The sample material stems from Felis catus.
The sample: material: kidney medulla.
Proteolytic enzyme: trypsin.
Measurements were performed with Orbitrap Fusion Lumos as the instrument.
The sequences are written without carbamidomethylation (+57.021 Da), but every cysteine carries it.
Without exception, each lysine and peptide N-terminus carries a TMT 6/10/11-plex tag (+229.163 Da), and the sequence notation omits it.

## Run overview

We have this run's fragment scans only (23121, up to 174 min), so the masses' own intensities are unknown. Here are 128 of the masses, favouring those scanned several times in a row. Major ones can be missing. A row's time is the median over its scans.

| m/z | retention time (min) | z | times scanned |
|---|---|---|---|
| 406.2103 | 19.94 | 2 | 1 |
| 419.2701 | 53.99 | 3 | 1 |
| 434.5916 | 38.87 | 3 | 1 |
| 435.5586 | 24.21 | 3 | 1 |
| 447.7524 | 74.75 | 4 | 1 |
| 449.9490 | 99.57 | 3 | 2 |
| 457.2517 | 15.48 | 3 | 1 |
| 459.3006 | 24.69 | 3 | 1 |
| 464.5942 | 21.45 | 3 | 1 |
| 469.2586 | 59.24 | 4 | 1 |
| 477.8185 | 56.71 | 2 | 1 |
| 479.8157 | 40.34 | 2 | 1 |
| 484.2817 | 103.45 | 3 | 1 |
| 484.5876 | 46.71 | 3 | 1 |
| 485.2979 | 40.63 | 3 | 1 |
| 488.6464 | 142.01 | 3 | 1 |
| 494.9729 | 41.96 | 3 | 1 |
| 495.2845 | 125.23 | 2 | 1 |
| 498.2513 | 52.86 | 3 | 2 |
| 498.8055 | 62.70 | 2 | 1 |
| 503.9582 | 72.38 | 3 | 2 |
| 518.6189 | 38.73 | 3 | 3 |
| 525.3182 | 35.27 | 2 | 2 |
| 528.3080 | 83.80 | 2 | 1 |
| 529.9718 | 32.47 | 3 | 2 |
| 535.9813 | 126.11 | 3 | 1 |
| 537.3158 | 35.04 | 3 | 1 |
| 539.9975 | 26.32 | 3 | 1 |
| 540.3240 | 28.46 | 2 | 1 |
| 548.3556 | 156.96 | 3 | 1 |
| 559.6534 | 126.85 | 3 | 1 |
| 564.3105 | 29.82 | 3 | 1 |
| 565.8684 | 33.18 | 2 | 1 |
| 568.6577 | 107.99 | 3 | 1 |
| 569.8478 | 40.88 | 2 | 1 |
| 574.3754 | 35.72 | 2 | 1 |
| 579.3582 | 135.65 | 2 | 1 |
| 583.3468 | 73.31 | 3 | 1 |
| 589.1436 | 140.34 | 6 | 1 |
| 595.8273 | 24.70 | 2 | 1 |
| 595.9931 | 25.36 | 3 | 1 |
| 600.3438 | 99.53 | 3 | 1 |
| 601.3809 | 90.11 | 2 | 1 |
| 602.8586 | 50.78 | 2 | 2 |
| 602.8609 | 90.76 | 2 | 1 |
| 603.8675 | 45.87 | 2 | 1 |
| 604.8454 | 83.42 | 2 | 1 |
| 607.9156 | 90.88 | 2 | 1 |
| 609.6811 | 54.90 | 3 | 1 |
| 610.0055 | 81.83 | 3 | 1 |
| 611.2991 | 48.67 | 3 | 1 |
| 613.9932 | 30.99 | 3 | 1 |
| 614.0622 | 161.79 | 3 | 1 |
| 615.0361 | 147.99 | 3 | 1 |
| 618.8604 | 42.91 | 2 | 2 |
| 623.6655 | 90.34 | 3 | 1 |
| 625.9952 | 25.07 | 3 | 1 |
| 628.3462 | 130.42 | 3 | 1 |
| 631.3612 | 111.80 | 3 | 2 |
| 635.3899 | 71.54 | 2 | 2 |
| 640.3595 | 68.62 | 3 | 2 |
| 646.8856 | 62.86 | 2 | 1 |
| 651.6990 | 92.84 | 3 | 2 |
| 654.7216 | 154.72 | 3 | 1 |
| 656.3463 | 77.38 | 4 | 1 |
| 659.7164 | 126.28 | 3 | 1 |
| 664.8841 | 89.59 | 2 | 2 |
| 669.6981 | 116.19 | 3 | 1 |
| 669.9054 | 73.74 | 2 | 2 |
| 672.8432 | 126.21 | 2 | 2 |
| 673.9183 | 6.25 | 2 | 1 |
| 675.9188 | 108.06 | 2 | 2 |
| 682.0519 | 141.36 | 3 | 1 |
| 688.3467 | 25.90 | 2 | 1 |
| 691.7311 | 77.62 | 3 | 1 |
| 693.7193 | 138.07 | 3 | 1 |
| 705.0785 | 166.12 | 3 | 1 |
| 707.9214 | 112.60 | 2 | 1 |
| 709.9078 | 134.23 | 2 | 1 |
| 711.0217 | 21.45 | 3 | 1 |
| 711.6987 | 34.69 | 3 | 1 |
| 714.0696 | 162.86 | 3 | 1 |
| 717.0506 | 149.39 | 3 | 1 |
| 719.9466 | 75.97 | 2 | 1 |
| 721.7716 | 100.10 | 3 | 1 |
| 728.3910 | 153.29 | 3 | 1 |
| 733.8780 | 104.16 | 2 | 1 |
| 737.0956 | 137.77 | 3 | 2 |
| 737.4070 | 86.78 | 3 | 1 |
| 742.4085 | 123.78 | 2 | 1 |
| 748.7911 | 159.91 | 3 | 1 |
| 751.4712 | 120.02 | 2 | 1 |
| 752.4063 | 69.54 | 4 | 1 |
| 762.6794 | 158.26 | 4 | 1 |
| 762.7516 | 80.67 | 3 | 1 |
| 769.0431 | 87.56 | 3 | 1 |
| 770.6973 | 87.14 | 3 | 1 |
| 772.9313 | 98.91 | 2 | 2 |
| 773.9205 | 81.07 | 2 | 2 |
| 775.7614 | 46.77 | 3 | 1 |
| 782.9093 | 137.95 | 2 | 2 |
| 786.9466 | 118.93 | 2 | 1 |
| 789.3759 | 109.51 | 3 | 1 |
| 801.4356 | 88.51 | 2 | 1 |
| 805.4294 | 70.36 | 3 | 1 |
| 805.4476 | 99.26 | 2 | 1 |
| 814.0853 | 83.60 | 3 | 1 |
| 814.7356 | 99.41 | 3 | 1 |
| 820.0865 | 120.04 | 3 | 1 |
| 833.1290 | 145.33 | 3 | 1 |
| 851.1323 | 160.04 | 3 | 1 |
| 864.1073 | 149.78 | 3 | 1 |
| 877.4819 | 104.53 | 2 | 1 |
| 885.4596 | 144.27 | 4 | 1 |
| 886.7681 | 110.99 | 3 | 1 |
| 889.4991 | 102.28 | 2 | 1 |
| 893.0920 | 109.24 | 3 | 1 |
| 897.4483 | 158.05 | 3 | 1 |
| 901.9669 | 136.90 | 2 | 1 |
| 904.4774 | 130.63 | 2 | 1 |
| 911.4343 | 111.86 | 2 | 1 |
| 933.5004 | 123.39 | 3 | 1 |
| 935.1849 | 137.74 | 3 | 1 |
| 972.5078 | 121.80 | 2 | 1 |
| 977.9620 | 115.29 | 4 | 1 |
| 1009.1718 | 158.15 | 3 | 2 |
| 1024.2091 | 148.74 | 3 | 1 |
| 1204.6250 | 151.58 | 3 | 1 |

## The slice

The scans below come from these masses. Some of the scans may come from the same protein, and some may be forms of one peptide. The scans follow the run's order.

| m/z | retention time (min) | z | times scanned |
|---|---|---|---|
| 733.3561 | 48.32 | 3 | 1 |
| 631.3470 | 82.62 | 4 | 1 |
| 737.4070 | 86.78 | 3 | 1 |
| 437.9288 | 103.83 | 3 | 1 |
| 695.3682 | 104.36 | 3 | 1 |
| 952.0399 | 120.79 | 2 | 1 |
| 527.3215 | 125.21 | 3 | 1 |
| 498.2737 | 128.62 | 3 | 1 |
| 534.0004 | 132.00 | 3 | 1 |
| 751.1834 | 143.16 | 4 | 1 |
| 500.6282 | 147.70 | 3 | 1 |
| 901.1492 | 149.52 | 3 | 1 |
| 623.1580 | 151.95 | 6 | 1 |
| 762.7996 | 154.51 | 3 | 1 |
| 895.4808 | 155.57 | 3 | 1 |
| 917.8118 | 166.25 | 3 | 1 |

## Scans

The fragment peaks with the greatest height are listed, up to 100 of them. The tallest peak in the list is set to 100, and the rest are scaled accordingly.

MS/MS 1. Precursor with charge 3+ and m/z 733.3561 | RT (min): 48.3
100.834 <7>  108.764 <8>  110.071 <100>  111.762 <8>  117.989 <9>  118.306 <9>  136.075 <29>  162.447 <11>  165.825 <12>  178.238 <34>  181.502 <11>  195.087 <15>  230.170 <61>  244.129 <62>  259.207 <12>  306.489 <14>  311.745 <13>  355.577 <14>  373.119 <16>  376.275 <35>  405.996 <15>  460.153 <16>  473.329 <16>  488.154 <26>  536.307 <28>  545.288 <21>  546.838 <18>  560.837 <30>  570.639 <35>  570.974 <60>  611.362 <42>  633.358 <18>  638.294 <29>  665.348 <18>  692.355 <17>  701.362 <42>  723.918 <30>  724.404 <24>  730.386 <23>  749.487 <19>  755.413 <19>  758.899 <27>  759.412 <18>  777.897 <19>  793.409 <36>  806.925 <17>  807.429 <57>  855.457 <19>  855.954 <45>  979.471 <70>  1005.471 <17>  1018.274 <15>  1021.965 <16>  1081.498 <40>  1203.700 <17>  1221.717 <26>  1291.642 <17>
Best hit: unknown

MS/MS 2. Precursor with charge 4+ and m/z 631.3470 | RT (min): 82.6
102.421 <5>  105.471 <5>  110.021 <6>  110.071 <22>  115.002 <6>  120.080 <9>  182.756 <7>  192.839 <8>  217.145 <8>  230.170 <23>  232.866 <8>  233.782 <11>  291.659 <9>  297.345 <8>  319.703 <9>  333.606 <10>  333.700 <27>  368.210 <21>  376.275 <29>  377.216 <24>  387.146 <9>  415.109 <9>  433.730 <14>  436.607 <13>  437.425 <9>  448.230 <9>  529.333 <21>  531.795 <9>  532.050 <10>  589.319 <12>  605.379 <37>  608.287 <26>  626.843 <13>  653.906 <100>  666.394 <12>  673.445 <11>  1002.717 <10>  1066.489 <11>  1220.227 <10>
Best hit: WLHSMTDDPPTTKPPIAR via the M+1 peak, good
Ion assignments:
653.906: y10++
605.379: y9++
333.700: b3++
608.287: b8++
377.216: b4++
230.170: tag ion
110.071: immonium H
368.210: b4-H2O++
529.333: b2
433.730: b5-H2O++
626.843: precursor-NH3++++
666.394: b3

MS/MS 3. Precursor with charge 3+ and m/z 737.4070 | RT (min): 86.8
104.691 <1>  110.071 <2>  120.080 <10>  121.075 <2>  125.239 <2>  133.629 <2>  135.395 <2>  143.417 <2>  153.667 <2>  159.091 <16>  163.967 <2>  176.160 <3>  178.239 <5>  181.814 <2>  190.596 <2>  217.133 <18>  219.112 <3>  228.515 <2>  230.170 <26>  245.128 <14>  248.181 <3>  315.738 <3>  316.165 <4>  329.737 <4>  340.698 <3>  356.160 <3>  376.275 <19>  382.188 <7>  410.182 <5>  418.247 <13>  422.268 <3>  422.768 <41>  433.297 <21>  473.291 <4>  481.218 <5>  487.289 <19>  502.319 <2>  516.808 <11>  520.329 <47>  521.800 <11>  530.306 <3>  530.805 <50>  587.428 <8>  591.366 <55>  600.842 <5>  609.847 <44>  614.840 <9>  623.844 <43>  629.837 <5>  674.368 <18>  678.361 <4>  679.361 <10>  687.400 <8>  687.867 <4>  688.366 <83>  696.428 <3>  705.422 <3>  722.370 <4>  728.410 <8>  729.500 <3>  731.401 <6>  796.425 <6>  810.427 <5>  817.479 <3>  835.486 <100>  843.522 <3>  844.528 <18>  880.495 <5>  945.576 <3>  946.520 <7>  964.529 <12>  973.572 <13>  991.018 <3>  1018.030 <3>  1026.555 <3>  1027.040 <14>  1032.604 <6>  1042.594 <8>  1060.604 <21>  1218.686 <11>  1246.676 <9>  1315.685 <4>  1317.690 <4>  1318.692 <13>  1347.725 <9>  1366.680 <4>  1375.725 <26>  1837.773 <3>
Best hit: KAADESWEPFASGK, firm
Ion assignments:
835.486: y6
688.366: b8++
591.366: y4
530.805: b6++
520.329: y3
623.844: b7++
422.768: b4++
230.170: tag ion
1375.725: b8
433.297: y2
1060.604: b6
487.289: b5++
376.275: y1
844.528: b4
217.133: int(PF-CO)
159.091: immonium W
245.128: int(PF)
418.247: y6++
973.572: b5
964.529: y7
1218.686: a7
521.800: b6-H2O++
679.361: b8-H2O++
120.080: immonium F
1347.725: a8
614.840: b7-H2O++
1246.676: b7
1042.594: b6-H2O
587.428: b1
946.520: y7-H2O
1032.604: a6
731.401: precursor-H2O+++
810.427: b10++
329.737: b2++
316.165: int(PFA)
1366.680: y10
945.576: a5
729.500: b3
817.479: y6-H2O
219.112: int(FA)
502.319: y3-H2O

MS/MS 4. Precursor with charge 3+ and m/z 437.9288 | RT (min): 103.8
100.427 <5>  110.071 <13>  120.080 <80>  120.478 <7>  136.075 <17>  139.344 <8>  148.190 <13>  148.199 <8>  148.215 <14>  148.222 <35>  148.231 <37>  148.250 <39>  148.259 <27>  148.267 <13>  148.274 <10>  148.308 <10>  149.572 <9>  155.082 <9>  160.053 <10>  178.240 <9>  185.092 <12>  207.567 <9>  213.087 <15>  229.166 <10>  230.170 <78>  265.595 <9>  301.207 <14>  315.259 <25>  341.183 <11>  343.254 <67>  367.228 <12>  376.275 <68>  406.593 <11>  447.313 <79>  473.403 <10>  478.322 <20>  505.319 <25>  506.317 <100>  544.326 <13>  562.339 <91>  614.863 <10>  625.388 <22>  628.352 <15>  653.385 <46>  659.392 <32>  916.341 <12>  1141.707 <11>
Best hit: IYFPDAK, firm
Ion assignments:
506.317: b2
562.339: y3
120.080: immonium F
447.313: y2
230.170: tag ion
376.275: y1
343.254: b1
653.385: b3
659.392: y4
315.259: a1
625.388: a3
478.322: a2
136.075: immonium Y
213.087: int(PD)
544.326: y3-H2O
185.092: int(PD-CO)

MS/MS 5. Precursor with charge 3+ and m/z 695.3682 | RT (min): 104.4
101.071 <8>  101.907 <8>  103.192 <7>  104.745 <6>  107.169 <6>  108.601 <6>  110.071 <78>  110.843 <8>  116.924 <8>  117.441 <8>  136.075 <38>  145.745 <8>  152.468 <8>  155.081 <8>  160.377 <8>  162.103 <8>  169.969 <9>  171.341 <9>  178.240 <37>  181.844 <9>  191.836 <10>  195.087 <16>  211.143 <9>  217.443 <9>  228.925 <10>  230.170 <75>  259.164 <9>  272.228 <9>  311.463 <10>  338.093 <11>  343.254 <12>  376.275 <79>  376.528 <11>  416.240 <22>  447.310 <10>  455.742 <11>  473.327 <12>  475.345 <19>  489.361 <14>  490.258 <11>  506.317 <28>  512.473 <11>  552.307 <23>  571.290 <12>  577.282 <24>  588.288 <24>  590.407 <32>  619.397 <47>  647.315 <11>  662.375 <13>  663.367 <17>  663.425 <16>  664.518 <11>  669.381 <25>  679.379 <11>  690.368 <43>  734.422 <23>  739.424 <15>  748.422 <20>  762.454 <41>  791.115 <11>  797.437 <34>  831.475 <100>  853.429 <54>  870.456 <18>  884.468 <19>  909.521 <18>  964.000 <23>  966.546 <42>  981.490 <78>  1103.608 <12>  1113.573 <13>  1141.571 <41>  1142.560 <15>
Best hit: MESLYQHGFGDTIK, firm
Ion assignments:
376.275: y1
981.490: b6
110.071: immonium H
230.170: tag ion
853.429: b5
690.368: b4
966.546: y7
762.454: y5
136.075: immonium Y
590.407: y3
577.282: b3
588.288: b8++
552.307: y8++
909.521: y6
489.361: y2
662.375: a4
1103.608: y8
490.258: b2
101.071: immonium Q

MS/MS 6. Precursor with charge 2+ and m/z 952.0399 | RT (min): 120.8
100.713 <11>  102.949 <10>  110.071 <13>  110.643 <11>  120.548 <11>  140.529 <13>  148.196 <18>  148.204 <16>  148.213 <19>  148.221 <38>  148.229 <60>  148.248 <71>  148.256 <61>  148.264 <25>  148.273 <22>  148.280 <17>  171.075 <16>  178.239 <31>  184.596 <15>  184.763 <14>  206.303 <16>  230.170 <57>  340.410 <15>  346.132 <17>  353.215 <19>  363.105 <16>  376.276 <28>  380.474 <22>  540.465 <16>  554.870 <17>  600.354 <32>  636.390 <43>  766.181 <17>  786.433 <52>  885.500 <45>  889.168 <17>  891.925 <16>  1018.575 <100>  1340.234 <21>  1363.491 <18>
Best hit: IQEWVPPSTPYK, good
Ion assignments:
1018.575: y7
230.170: tag ion
786.433: b4
885.500: b5
636.390: y3
600.354: b3
376.276: y1

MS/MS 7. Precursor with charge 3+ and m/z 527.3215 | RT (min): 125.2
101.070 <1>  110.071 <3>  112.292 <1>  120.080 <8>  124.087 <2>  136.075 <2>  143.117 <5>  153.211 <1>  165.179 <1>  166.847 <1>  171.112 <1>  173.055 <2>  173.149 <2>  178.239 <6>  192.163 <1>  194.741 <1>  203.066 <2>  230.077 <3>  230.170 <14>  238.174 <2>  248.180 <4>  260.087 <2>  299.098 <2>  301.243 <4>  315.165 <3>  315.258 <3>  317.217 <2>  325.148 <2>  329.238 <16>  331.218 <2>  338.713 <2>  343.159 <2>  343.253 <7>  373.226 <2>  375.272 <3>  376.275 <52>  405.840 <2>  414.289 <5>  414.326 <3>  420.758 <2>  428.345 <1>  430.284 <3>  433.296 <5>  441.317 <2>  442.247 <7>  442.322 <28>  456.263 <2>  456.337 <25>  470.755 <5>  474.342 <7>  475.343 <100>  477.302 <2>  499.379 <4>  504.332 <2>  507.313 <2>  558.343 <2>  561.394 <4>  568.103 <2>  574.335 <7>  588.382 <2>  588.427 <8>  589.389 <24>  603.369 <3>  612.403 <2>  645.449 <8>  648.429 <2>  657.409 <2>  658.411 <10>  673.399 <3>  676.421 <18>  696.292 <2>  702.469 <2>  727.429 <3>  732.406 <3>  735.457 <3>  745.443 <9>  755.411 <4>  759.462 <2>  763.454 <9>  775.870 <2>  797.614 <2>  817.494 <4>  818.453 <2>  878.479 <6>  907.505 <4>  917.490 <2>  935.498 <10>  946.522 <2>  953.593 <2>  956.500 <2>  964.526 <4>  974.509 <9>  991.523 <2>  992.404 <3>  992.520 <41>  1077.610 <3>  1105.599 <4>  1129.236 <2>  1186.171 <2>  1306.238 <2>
Best hit: VLFSSN[+0.9840]GGIVK, firm
Ion assignments:
475.343: y2
376.275: y1
992.520: b8
442.322: b2
589.389: b3
676.421: b4
329.238: b1
230.170: tag ion
935.498: b7
658.411: b4-H2O
974.509: b8-H2O
763.454: b5
745.443: b5-H2O
588.427: y3
645.449: y4
120.080: immonium F
878.479: b6
143.117: int(GI-CO)
964.526: a8
561.394: a3
1105.599: b9
907.505: a7
301.243: a1
817.494: y6
414.326: a2
230.077: int(N[+0.9840]GG)
735.457: a5
1077.610: a9
238.174: y2++
917.490: b7-H2O
702.469: y5
648.429: a4
260.087: int(SN[+0.9840]G)
343.159: int(N[+0.9840]GGI)
173.055: int(N[+0.9840]G)
203.066: int(SN[+0.9840])
171.112: int(GI)

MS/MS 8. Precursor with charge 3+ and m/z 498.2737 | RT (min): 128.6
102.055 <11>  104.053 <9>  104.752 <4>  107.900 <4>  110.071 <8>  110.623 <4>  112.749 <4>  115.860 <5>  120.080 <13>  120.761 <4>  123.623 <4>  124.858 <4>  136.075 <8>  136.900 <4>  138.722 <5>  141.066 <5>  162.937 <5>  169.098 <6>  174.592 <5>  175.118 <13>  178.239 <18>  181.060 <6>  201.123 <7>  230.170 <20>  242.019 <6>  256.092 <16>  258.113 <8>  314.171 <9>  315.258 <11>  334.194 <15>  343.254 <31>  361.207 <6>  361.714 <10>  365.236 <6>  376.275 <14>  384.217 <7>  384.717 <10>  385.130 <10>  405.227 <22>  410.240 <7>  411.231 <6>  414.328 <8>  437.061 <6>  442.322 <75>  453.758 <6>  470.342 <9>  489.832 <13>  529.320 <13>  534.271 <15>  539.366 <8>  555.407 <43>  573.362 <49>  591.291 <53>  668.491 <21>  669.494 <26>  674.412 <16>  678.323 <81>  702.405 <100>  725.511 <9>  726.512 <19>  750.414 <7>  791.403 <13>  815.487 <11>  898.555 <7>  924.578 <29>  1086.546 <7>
Best hit: LVMELSGEMVR, firm
Ion assignments:
702.405: b4
678.323: y6
442.322: b2
591.291: y5
573.362: b3
343.254: b1
405.227: y3
230.170: tag ion
674.412: a4
534.271: y4
791.403: y7
175.118: y1
102.055: immonium E
815.487: b5
315.258: a1
104.053: immonium M
414.328: a2
201.123: int(LS)

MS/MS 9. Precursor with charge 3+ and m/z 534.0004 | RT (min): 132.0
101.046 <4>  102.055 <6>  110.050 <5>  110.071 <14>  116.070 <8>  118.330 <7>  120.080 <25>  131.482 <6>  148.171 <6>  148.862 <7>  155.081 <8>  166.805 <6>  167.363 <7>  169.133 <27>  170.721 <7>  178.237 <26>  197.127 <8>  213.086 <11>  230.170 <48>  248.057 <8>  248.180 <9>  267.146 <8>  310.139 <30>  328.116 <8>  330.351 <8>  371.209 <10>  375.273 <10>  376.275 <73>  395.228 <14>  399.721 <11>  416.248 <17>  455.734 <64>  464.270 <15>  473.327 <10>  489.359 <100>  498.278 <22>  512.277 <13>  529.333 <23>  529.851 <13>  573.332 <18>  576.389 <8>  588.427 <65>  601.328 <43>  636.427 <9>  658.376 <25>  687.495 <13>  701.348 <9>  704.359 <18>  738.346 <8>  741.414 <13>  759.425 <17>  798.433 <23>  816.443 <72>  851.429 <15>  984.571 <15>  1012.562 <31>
Best hit: WIETGPVVLK, firm
Ion assignments:
489.359: y2
376.275: y1
816.443: b5
588.427: y3
230.170: tag ion
1012.562: b7
169.133: int(PV-CO)
658.376: b3
529.333: b2
798.433: b5-H2O
416.248: b1
759.425: b4
984.571: a7
687.495: y4
741.414: b4-H2O
155.081: int(GP)
197.127: int(PV)
102.055: immonium E

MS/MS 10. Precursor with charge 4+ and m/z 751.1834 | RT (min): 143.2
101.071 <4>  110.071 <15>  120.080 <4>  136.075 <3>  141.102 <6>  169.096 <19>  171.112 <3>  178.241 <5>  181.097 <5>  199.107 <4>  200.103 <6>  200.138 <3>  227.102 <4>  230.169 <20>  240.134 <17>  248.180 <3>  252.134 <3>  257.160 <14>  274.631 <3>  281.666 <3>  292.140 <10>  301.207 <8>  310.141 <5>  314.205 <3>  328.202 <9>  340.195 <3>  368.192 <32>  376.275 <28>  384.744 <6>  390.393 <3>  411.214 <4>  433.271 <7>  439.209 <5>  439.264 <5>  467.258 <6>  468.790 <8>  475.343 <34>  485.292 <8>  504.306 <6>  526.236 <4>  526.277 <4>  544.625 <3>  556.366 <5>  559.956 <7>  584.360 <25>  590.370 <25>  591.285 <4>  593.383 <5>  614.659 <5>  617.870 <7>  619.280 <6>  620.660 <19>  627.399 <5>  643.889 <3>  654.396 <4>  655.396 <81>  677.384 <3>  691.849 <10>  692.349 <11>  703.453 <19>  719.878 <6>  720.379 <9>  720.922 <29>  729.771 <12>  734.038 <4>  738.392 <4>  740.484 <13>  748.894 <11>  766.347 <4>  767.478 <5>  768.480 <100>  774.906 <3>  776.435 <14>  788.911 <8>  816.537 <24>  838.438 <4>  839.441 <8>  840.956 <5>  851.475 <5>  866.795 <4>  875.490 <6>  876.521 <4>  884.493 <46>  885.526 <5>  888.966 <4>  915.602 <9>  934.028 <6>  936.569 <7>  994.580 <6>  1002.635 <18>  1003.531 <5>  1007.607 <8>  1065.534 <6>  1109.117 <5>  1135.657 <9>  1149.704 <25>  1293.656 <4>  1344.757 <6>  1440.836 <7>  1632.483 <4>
Best hit: APSVALPAAQVPTEPGHFSVLLDVK, firm
Ion assignments:
768.480: b6
655.396: b5
884.493: y14++
475.343: y2
368.192: int(PAAQ)
720.922: y11++
376.275: y1
584.360: b4
590.370: y3
1149.704: y8
816.537: y5
230.169: tag ion
703.453: y4
169.096: int(PA)
1002.635: y7
240.134: int(PAA)
110.071: immonium H
776.435: y12-H2O++
740.484: a6
292.140: int(PGH)
915.602: y6
1135.657: b10
301.207: b1
1007.607: b9
485.292: b3
1440.836: y11
936.569: b8
467.258: int(PAAQV)
619.280: int(PTEPGH)
875.490: y14-H2O++
934.028: y15++
141.102: int(PA-CO)
200.103: int(AQ)
556.366: a4
439.209: int(PGHF)
627.399: a5
181.097: int(PT-H2O)
1109.117: y19-NH3++
120.080: immonium F
526.236: int(PGHFS)
101.071: immonium Q
227.102: int(EP)
199.107: int(PT)
643.889: y9++
171.112: int(VA)

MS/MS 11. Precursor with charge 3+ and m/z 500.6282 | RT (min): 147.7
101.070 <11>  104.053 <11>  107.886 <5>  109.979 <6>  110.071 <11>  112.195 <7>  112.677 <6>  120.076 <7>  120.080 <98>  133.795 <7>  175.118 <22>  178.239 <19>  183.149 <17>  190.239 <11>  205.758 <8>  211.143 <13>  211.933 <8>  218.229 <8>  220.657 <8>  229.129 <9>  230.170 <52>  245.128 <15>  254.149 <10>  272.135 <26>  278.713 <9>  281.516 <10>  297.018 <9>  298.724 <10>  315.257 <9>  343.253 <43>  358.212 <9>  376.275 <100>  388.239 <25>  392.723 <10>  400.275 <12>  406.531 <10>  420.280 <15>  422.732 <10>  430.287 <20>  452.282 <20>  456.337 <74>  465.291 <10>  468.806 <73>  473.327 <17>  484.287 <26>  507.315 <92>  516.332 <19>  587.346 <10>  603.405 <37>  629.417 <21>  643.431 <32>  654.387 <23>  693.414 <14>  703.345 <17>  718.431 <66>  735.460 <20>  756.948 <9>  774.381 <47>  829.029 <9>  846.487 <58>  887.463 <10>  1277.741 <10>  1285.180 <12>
Best hit: LLFDQFMK, firm
Ion assignments:
376.275: y1
120.080: immonium F
507.315: y2
456.337: b2
718.431: b4
846.487: b5
230.170: tag ion
343.253: b1
603.405: b3
654.387: y3
101.070: immonium Q
104.053: immonium M
315.257: a1

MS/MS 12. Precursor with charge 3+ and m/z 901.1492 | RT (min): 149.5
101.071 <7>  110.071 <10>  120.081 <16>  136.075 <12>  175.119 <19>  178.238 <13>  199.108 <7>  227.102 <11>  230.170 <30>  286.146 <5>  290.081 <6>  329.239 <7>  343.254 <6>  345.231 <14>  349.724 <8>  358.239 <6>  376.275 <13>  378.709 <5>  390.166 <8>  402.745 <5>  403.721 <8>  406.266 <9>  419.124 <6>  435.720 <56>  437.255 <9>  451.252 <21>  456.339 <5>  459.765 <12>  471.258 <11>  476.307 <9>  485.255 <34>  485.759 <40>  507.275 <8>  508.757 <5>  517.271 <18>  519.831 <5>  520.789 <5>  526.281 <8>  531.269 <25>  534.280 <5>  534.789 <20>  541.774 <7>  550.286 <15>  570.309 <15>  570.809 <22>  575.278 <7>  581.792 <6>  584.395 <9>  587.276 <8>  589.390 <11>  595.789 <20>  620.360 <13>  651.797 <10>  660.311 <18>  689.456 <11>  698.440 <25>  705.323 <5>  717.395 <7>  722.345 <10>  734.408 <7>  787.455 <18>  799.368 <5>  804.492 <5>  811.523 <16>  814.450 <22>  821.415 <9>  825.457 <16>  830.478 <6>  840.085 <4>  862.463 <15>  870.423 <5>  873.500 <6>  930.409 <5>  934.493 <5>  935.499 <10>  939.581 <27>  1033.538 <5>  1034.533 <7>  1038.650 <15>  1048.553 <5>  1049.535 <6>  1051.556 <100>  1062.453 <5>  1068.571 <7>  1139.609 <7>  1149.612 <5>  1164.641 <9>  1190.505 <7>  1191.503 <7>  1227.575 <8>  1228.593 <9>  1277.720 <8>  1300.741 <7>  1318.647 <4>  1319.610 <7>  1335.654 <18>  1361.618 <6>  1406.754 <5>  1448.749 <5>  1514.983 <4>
Best hit: GHM[+15.9949]LADVVAIIGTQDIVFGEVDR via the M+1 peak, firm
Ion assignments:
435.720: b6++
485.759: b7++ isotope
485.255: b7++
230.170: tag ion
570.809: b9++ isotope
534.789: b8++
175.119: y1
1335.654: y12
120.081: immonium F
570.309: b9++
722.345: y6
110.071: immonium H
935.499: y8 isotope
821.415: y7
1139.609: b9
101.071: immonium Q
575.278: y5
1068.571: b8
1049.535: y9
1448.749: y13
934.493: y8
705.323: y6-NH3
286.146: b3++

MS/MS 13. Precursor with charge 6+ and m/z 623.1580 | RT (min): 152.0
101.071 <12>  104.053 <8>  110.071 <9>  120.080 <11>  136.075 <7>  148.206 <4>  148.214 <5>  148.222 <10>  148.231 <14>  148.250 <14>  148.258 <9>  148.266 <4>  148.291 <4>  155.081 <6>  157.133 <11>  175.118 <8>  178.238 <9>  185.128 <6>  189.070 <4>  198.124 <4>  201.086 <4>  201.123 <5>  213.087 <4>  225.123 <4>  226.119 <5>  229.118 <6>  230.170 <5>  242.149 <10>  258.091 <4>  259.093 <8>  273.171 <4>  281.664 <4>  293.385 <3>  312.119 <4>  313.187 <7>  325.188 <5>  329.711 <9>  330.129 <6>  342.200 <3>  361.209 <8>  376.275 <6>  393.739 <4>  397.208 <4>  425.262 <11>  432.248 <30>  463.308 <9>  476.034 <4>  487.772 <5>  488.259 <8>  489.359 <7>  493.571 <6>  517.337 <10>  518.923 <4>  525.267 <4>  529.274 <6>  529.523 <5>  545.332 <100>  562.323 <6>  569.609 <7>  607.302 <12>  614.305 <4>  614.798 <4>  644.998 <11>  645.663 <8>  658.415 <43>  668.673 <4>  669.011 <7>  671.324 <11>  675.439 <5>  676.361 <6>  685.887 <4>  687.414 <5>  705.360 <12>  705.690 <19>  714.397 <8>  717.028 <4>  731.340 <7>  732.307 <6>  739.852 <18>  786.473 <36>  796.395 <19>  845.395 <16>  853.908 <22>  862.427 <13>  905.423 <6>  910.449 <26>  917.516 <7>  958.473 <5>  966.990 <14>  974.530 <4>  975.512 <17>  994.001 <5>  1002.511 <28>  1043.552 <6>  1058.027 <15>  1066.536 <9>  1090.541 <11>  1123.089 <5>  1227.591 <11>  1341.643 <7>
Best hit: MALIQMGSVEEAIQALIDLHNHDLGENHHLR, firm
Ion assignments:
545.332: b3
658.415: b4
786.473: b5
432.248: b2
1002.511: y17++
910.449: y15++
853.908: y14++
796.395: y13++
739.852: y12++
975.512: y8
845.395: y7-NH3
1058.027: y18-NH3++
966.990: y16++
862.427: y7
607.302: y15+++
101.071: immonium Q
671.324: y11++
1227.591: y10
425.262: y3
644.998: y16+++
1090.541: y9
157.133: int(AL-CO)
517.337: a3
242.149: int(IQ)
110.071: immonium H
1066.536: y18++
259.093: int(EE)
175.118: y1
488.259: y8++
104.053: immonium M
361.209: b1
669.011: y17+++ isotope
917.516: b6
313.187: int(AIQ)
569.609: y14+++
1341.643: y11
731.340: y12-NH3++
493.571: y12+++
562.323: y4
330.129: int(EEA)
229.118: int(VE)
185.128: int(AL)
1043.552: b8-H2O
676.361: y5
994.001: y17-NH3++
201.123: int(VE-CO)
230.170: tag ion
1123.089: y19++
974.530: b7
668.673: y17+++
201.086: int(EA)
614.305: y10++
281.664: y4++
312.119: int(EEA-H2O)
189.070: int(MG)
342.200: int(LID)

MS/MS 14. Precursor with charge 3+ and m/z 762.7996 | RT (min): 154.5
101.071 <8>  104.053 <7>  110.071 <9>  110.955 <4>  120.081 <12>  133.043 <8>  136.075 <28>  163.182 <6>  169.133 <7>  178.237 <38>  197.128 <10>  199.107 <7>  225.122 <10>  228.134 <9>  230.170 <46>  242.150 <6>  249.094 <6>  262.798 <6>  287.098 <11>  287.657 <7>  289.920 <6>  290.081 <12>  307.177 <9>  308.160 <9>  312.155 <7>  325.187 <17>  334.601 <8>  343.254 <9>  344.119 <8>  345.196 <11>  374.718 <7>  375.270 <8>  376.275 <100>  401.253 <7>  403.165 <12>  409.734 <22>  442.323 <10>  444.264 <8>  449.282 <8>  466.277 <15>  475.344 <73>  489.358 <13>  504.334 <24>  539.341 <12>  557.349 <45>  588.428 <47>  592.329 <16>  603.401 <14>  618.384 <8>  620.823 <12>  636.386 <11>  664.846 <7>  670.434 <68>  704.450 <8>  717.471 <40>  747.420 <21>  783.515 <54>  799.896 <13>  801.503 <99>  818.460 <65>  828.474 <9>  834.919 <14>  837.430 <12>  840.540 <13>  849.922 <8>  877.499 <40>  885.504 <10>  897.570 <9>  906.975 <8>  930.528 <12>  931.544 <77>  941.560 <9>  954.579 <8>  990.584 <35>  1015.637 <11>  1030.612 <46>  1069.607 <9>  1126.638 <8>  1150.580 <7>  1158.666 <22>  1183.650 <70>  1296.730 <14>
Best hit: IFQEALVQITLPTVQK, firm
Ion assignments:
376.275: y1
801.503: y5
931.544: b6
818.460: b5
1030.612: b7
230.170: tag ion
504.334: y2
1158.666: b8
747.420: b4
603.401: y3
120.081: immonium F
1015.637: y7
343.254: b1
101.071: immonium Q
618.384: b3
704.450: y4
449.282: y6-NH3++
401.253: y5++

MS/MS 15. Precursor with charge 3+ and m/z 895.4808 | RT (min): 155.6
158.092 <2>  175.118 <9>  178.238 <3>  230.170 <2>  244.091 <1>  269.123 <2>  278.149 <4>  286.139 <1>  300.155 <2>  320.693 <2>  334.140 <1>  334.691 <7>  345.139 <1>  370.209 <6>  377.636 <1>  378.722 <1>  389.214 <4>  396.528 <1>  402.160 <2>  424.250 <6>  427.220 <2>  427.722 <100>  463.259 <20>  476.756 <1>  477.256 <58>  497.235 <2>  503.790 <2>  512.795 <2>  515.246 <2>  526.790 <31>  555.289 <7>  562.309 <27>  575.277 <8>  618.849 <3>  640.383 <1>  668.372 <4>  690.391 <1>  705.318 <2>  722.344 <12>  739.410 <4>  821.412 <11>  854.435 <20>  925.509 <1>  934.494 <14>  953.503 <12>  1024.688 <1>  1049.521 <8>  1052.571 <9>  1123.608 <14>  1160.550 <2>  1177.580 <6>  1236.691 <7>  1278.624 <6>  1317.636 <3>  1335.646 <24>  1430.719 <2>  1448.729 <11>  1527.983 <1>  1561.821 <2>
Best hit: GHMLADVVAIIGTQDIVFGEVDR, firm
Ion assignments:
427.722: b6++
477.256: b7++
526.790: b8++
562.309: b9++
1335.646: y12
854.435: b6
1123.608: b9
934.494: y8
953.503: b7
722.344: y6
821.412: y7
1448.729: y13
175.118: y1
1052.571: b8
1049.521: y9
575.277: y5
1236.691: b10
555.289: b3
334.691: b4++
370.209: b5++
1177.580: y10
1278.624: y11
424.250: b2
668.372: b4
739.410: b5
389.214: y3
278.149: b3++
1317.636: y12-H2O
618.849: b10++
1160.550: y10-NH3
402.160: int(GTQD)
1561.821: y14
1430.719: y13-H2O
300.155: int(LAD)
230.170: tag ion
705.318: y6-NH3
158.092: y1-NH3
334.140: int(FGE)
286.139: int(ADV)
925.509: a7
244.091: int(QD)
345.139: int(TQD)

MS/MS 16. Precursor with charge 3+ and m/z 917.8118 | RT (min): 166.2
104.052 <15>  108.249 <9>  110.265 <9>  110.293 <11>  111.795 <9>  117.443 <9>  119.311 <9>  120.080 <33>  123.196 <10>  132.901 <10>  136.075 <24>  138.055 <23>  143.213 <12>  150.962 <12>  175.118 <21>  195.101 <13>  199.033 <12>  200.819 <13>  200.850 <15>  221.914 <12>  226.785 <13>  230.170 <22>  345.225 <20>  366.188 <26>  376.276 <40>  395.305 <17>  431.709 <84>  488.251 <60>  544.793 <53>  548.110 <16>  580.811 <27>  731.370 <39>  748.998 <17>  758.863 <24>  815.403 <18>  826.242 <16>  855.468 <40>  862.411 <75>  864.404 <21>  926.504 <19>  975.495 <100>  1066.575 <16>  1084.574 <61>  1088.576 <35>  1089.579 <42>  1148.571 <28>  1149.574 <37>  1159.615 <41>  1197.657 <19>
Best hit: ICNNMLLAISMIGTAEAM[+15.9949]NLGIR, good
Ion assignments:
975.495: b6
862.411: b5
1084.574: y11-CH4SO
1089.579: b7 isotope
1159.615: b8
855.468: y8-CH4SO
731.370: b4
1149.574: y11 isotope
1088.576: b7
1148.571: y11
230.170: tag ion
175.118: y1
345.225: y3
926.504: y9-CH4SO
1197.657: y12-CH4SO
104.052: immonium M

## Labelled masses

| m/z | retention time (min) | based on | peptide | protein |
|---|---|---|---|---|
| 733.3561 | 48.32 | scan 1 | unlabelled | - |
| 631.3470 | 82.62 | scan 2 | WLHSMTDDPPTTKPPIAR via the M+1 peak | NDUFA12 |
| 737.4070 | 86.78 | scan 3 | KAADESWEPFASGK | TTR |
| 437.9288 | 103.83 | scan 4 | IYFPDAK | THEM4 |
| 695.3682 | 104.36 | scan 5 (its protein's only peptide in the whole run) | MESLYQHGFGDTIK | PNPLA4 (rests on one peptide) |
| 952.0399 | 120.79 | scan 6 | IQEWVPPSTPYK | NDUFA12 |
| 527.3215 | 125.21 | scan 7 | VLFSSN[+0.9840]GGIVK | PTBP1 |
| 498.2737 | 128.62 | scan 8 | LVMELSGEMVR | NDUFS2 |
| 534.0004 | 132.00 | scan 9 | WIETGPVVLK | PTK7 |
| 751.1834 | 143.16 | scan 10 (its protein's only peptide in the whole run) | APSVALPAAQVPTEPGHFSVLLDVK | HSPB6 (rests on one peptide) |
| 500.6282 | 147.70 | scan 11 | LLFDQFMK | THEM4 |
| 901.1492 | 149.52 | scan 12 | GHM[+15.9949]LADVVAIIGTQDIVFGEVDR via the M+1 peak | NDUFS2 |
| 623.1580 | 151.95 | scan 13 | MALIQMGSVEEAIQALIDLHNHDLGENHHLR | PTBP1 |
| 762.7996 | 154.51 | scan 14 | IFQEALVQITLPTVQK | NIBAN1 |
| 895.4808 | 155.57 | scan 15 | GHMLADVVAIIGTQDIVFGEVDR | NDUFS2 |
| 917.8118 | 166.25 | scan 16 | ICNNMLLAISMIGTAEAM[+15.9949]NLGIR | HIBADH |

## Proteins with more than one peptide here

- Scans 2 and 6: 2 peptides of NADH dehydrogenase [ubiquinone] 1 alpha subcomplex subunit 12 (NDUFA12, A0ABI7ZTX5). These scans cover residues 89-106 and 134-145 of its 148 residues.
- Scans 4 and 11: 2 peptides of Acyl-coenzyme A thioesterase THEM4 (THEM4, A0ABI7ZEE3). These scans cover residues 102-109 and 135-141 of its 282 residues.
- Scans 7 and 13: 2 peptides of Polypyrimidine tract-binding protein 1 (PTBP1, A0ABI8A5M5). These scans cover residues 498-508 and 519-549 of its 557 residues.
- Scans 8, 12 and 15: 2 peptides of NADH dehydrogenase [ubiquinone] iron-sulfur protein 2, mitochondrial (NDUFS2, A0ABI7XZL4). These scans cover residues 123-133 and 467-489 of its 489 residues.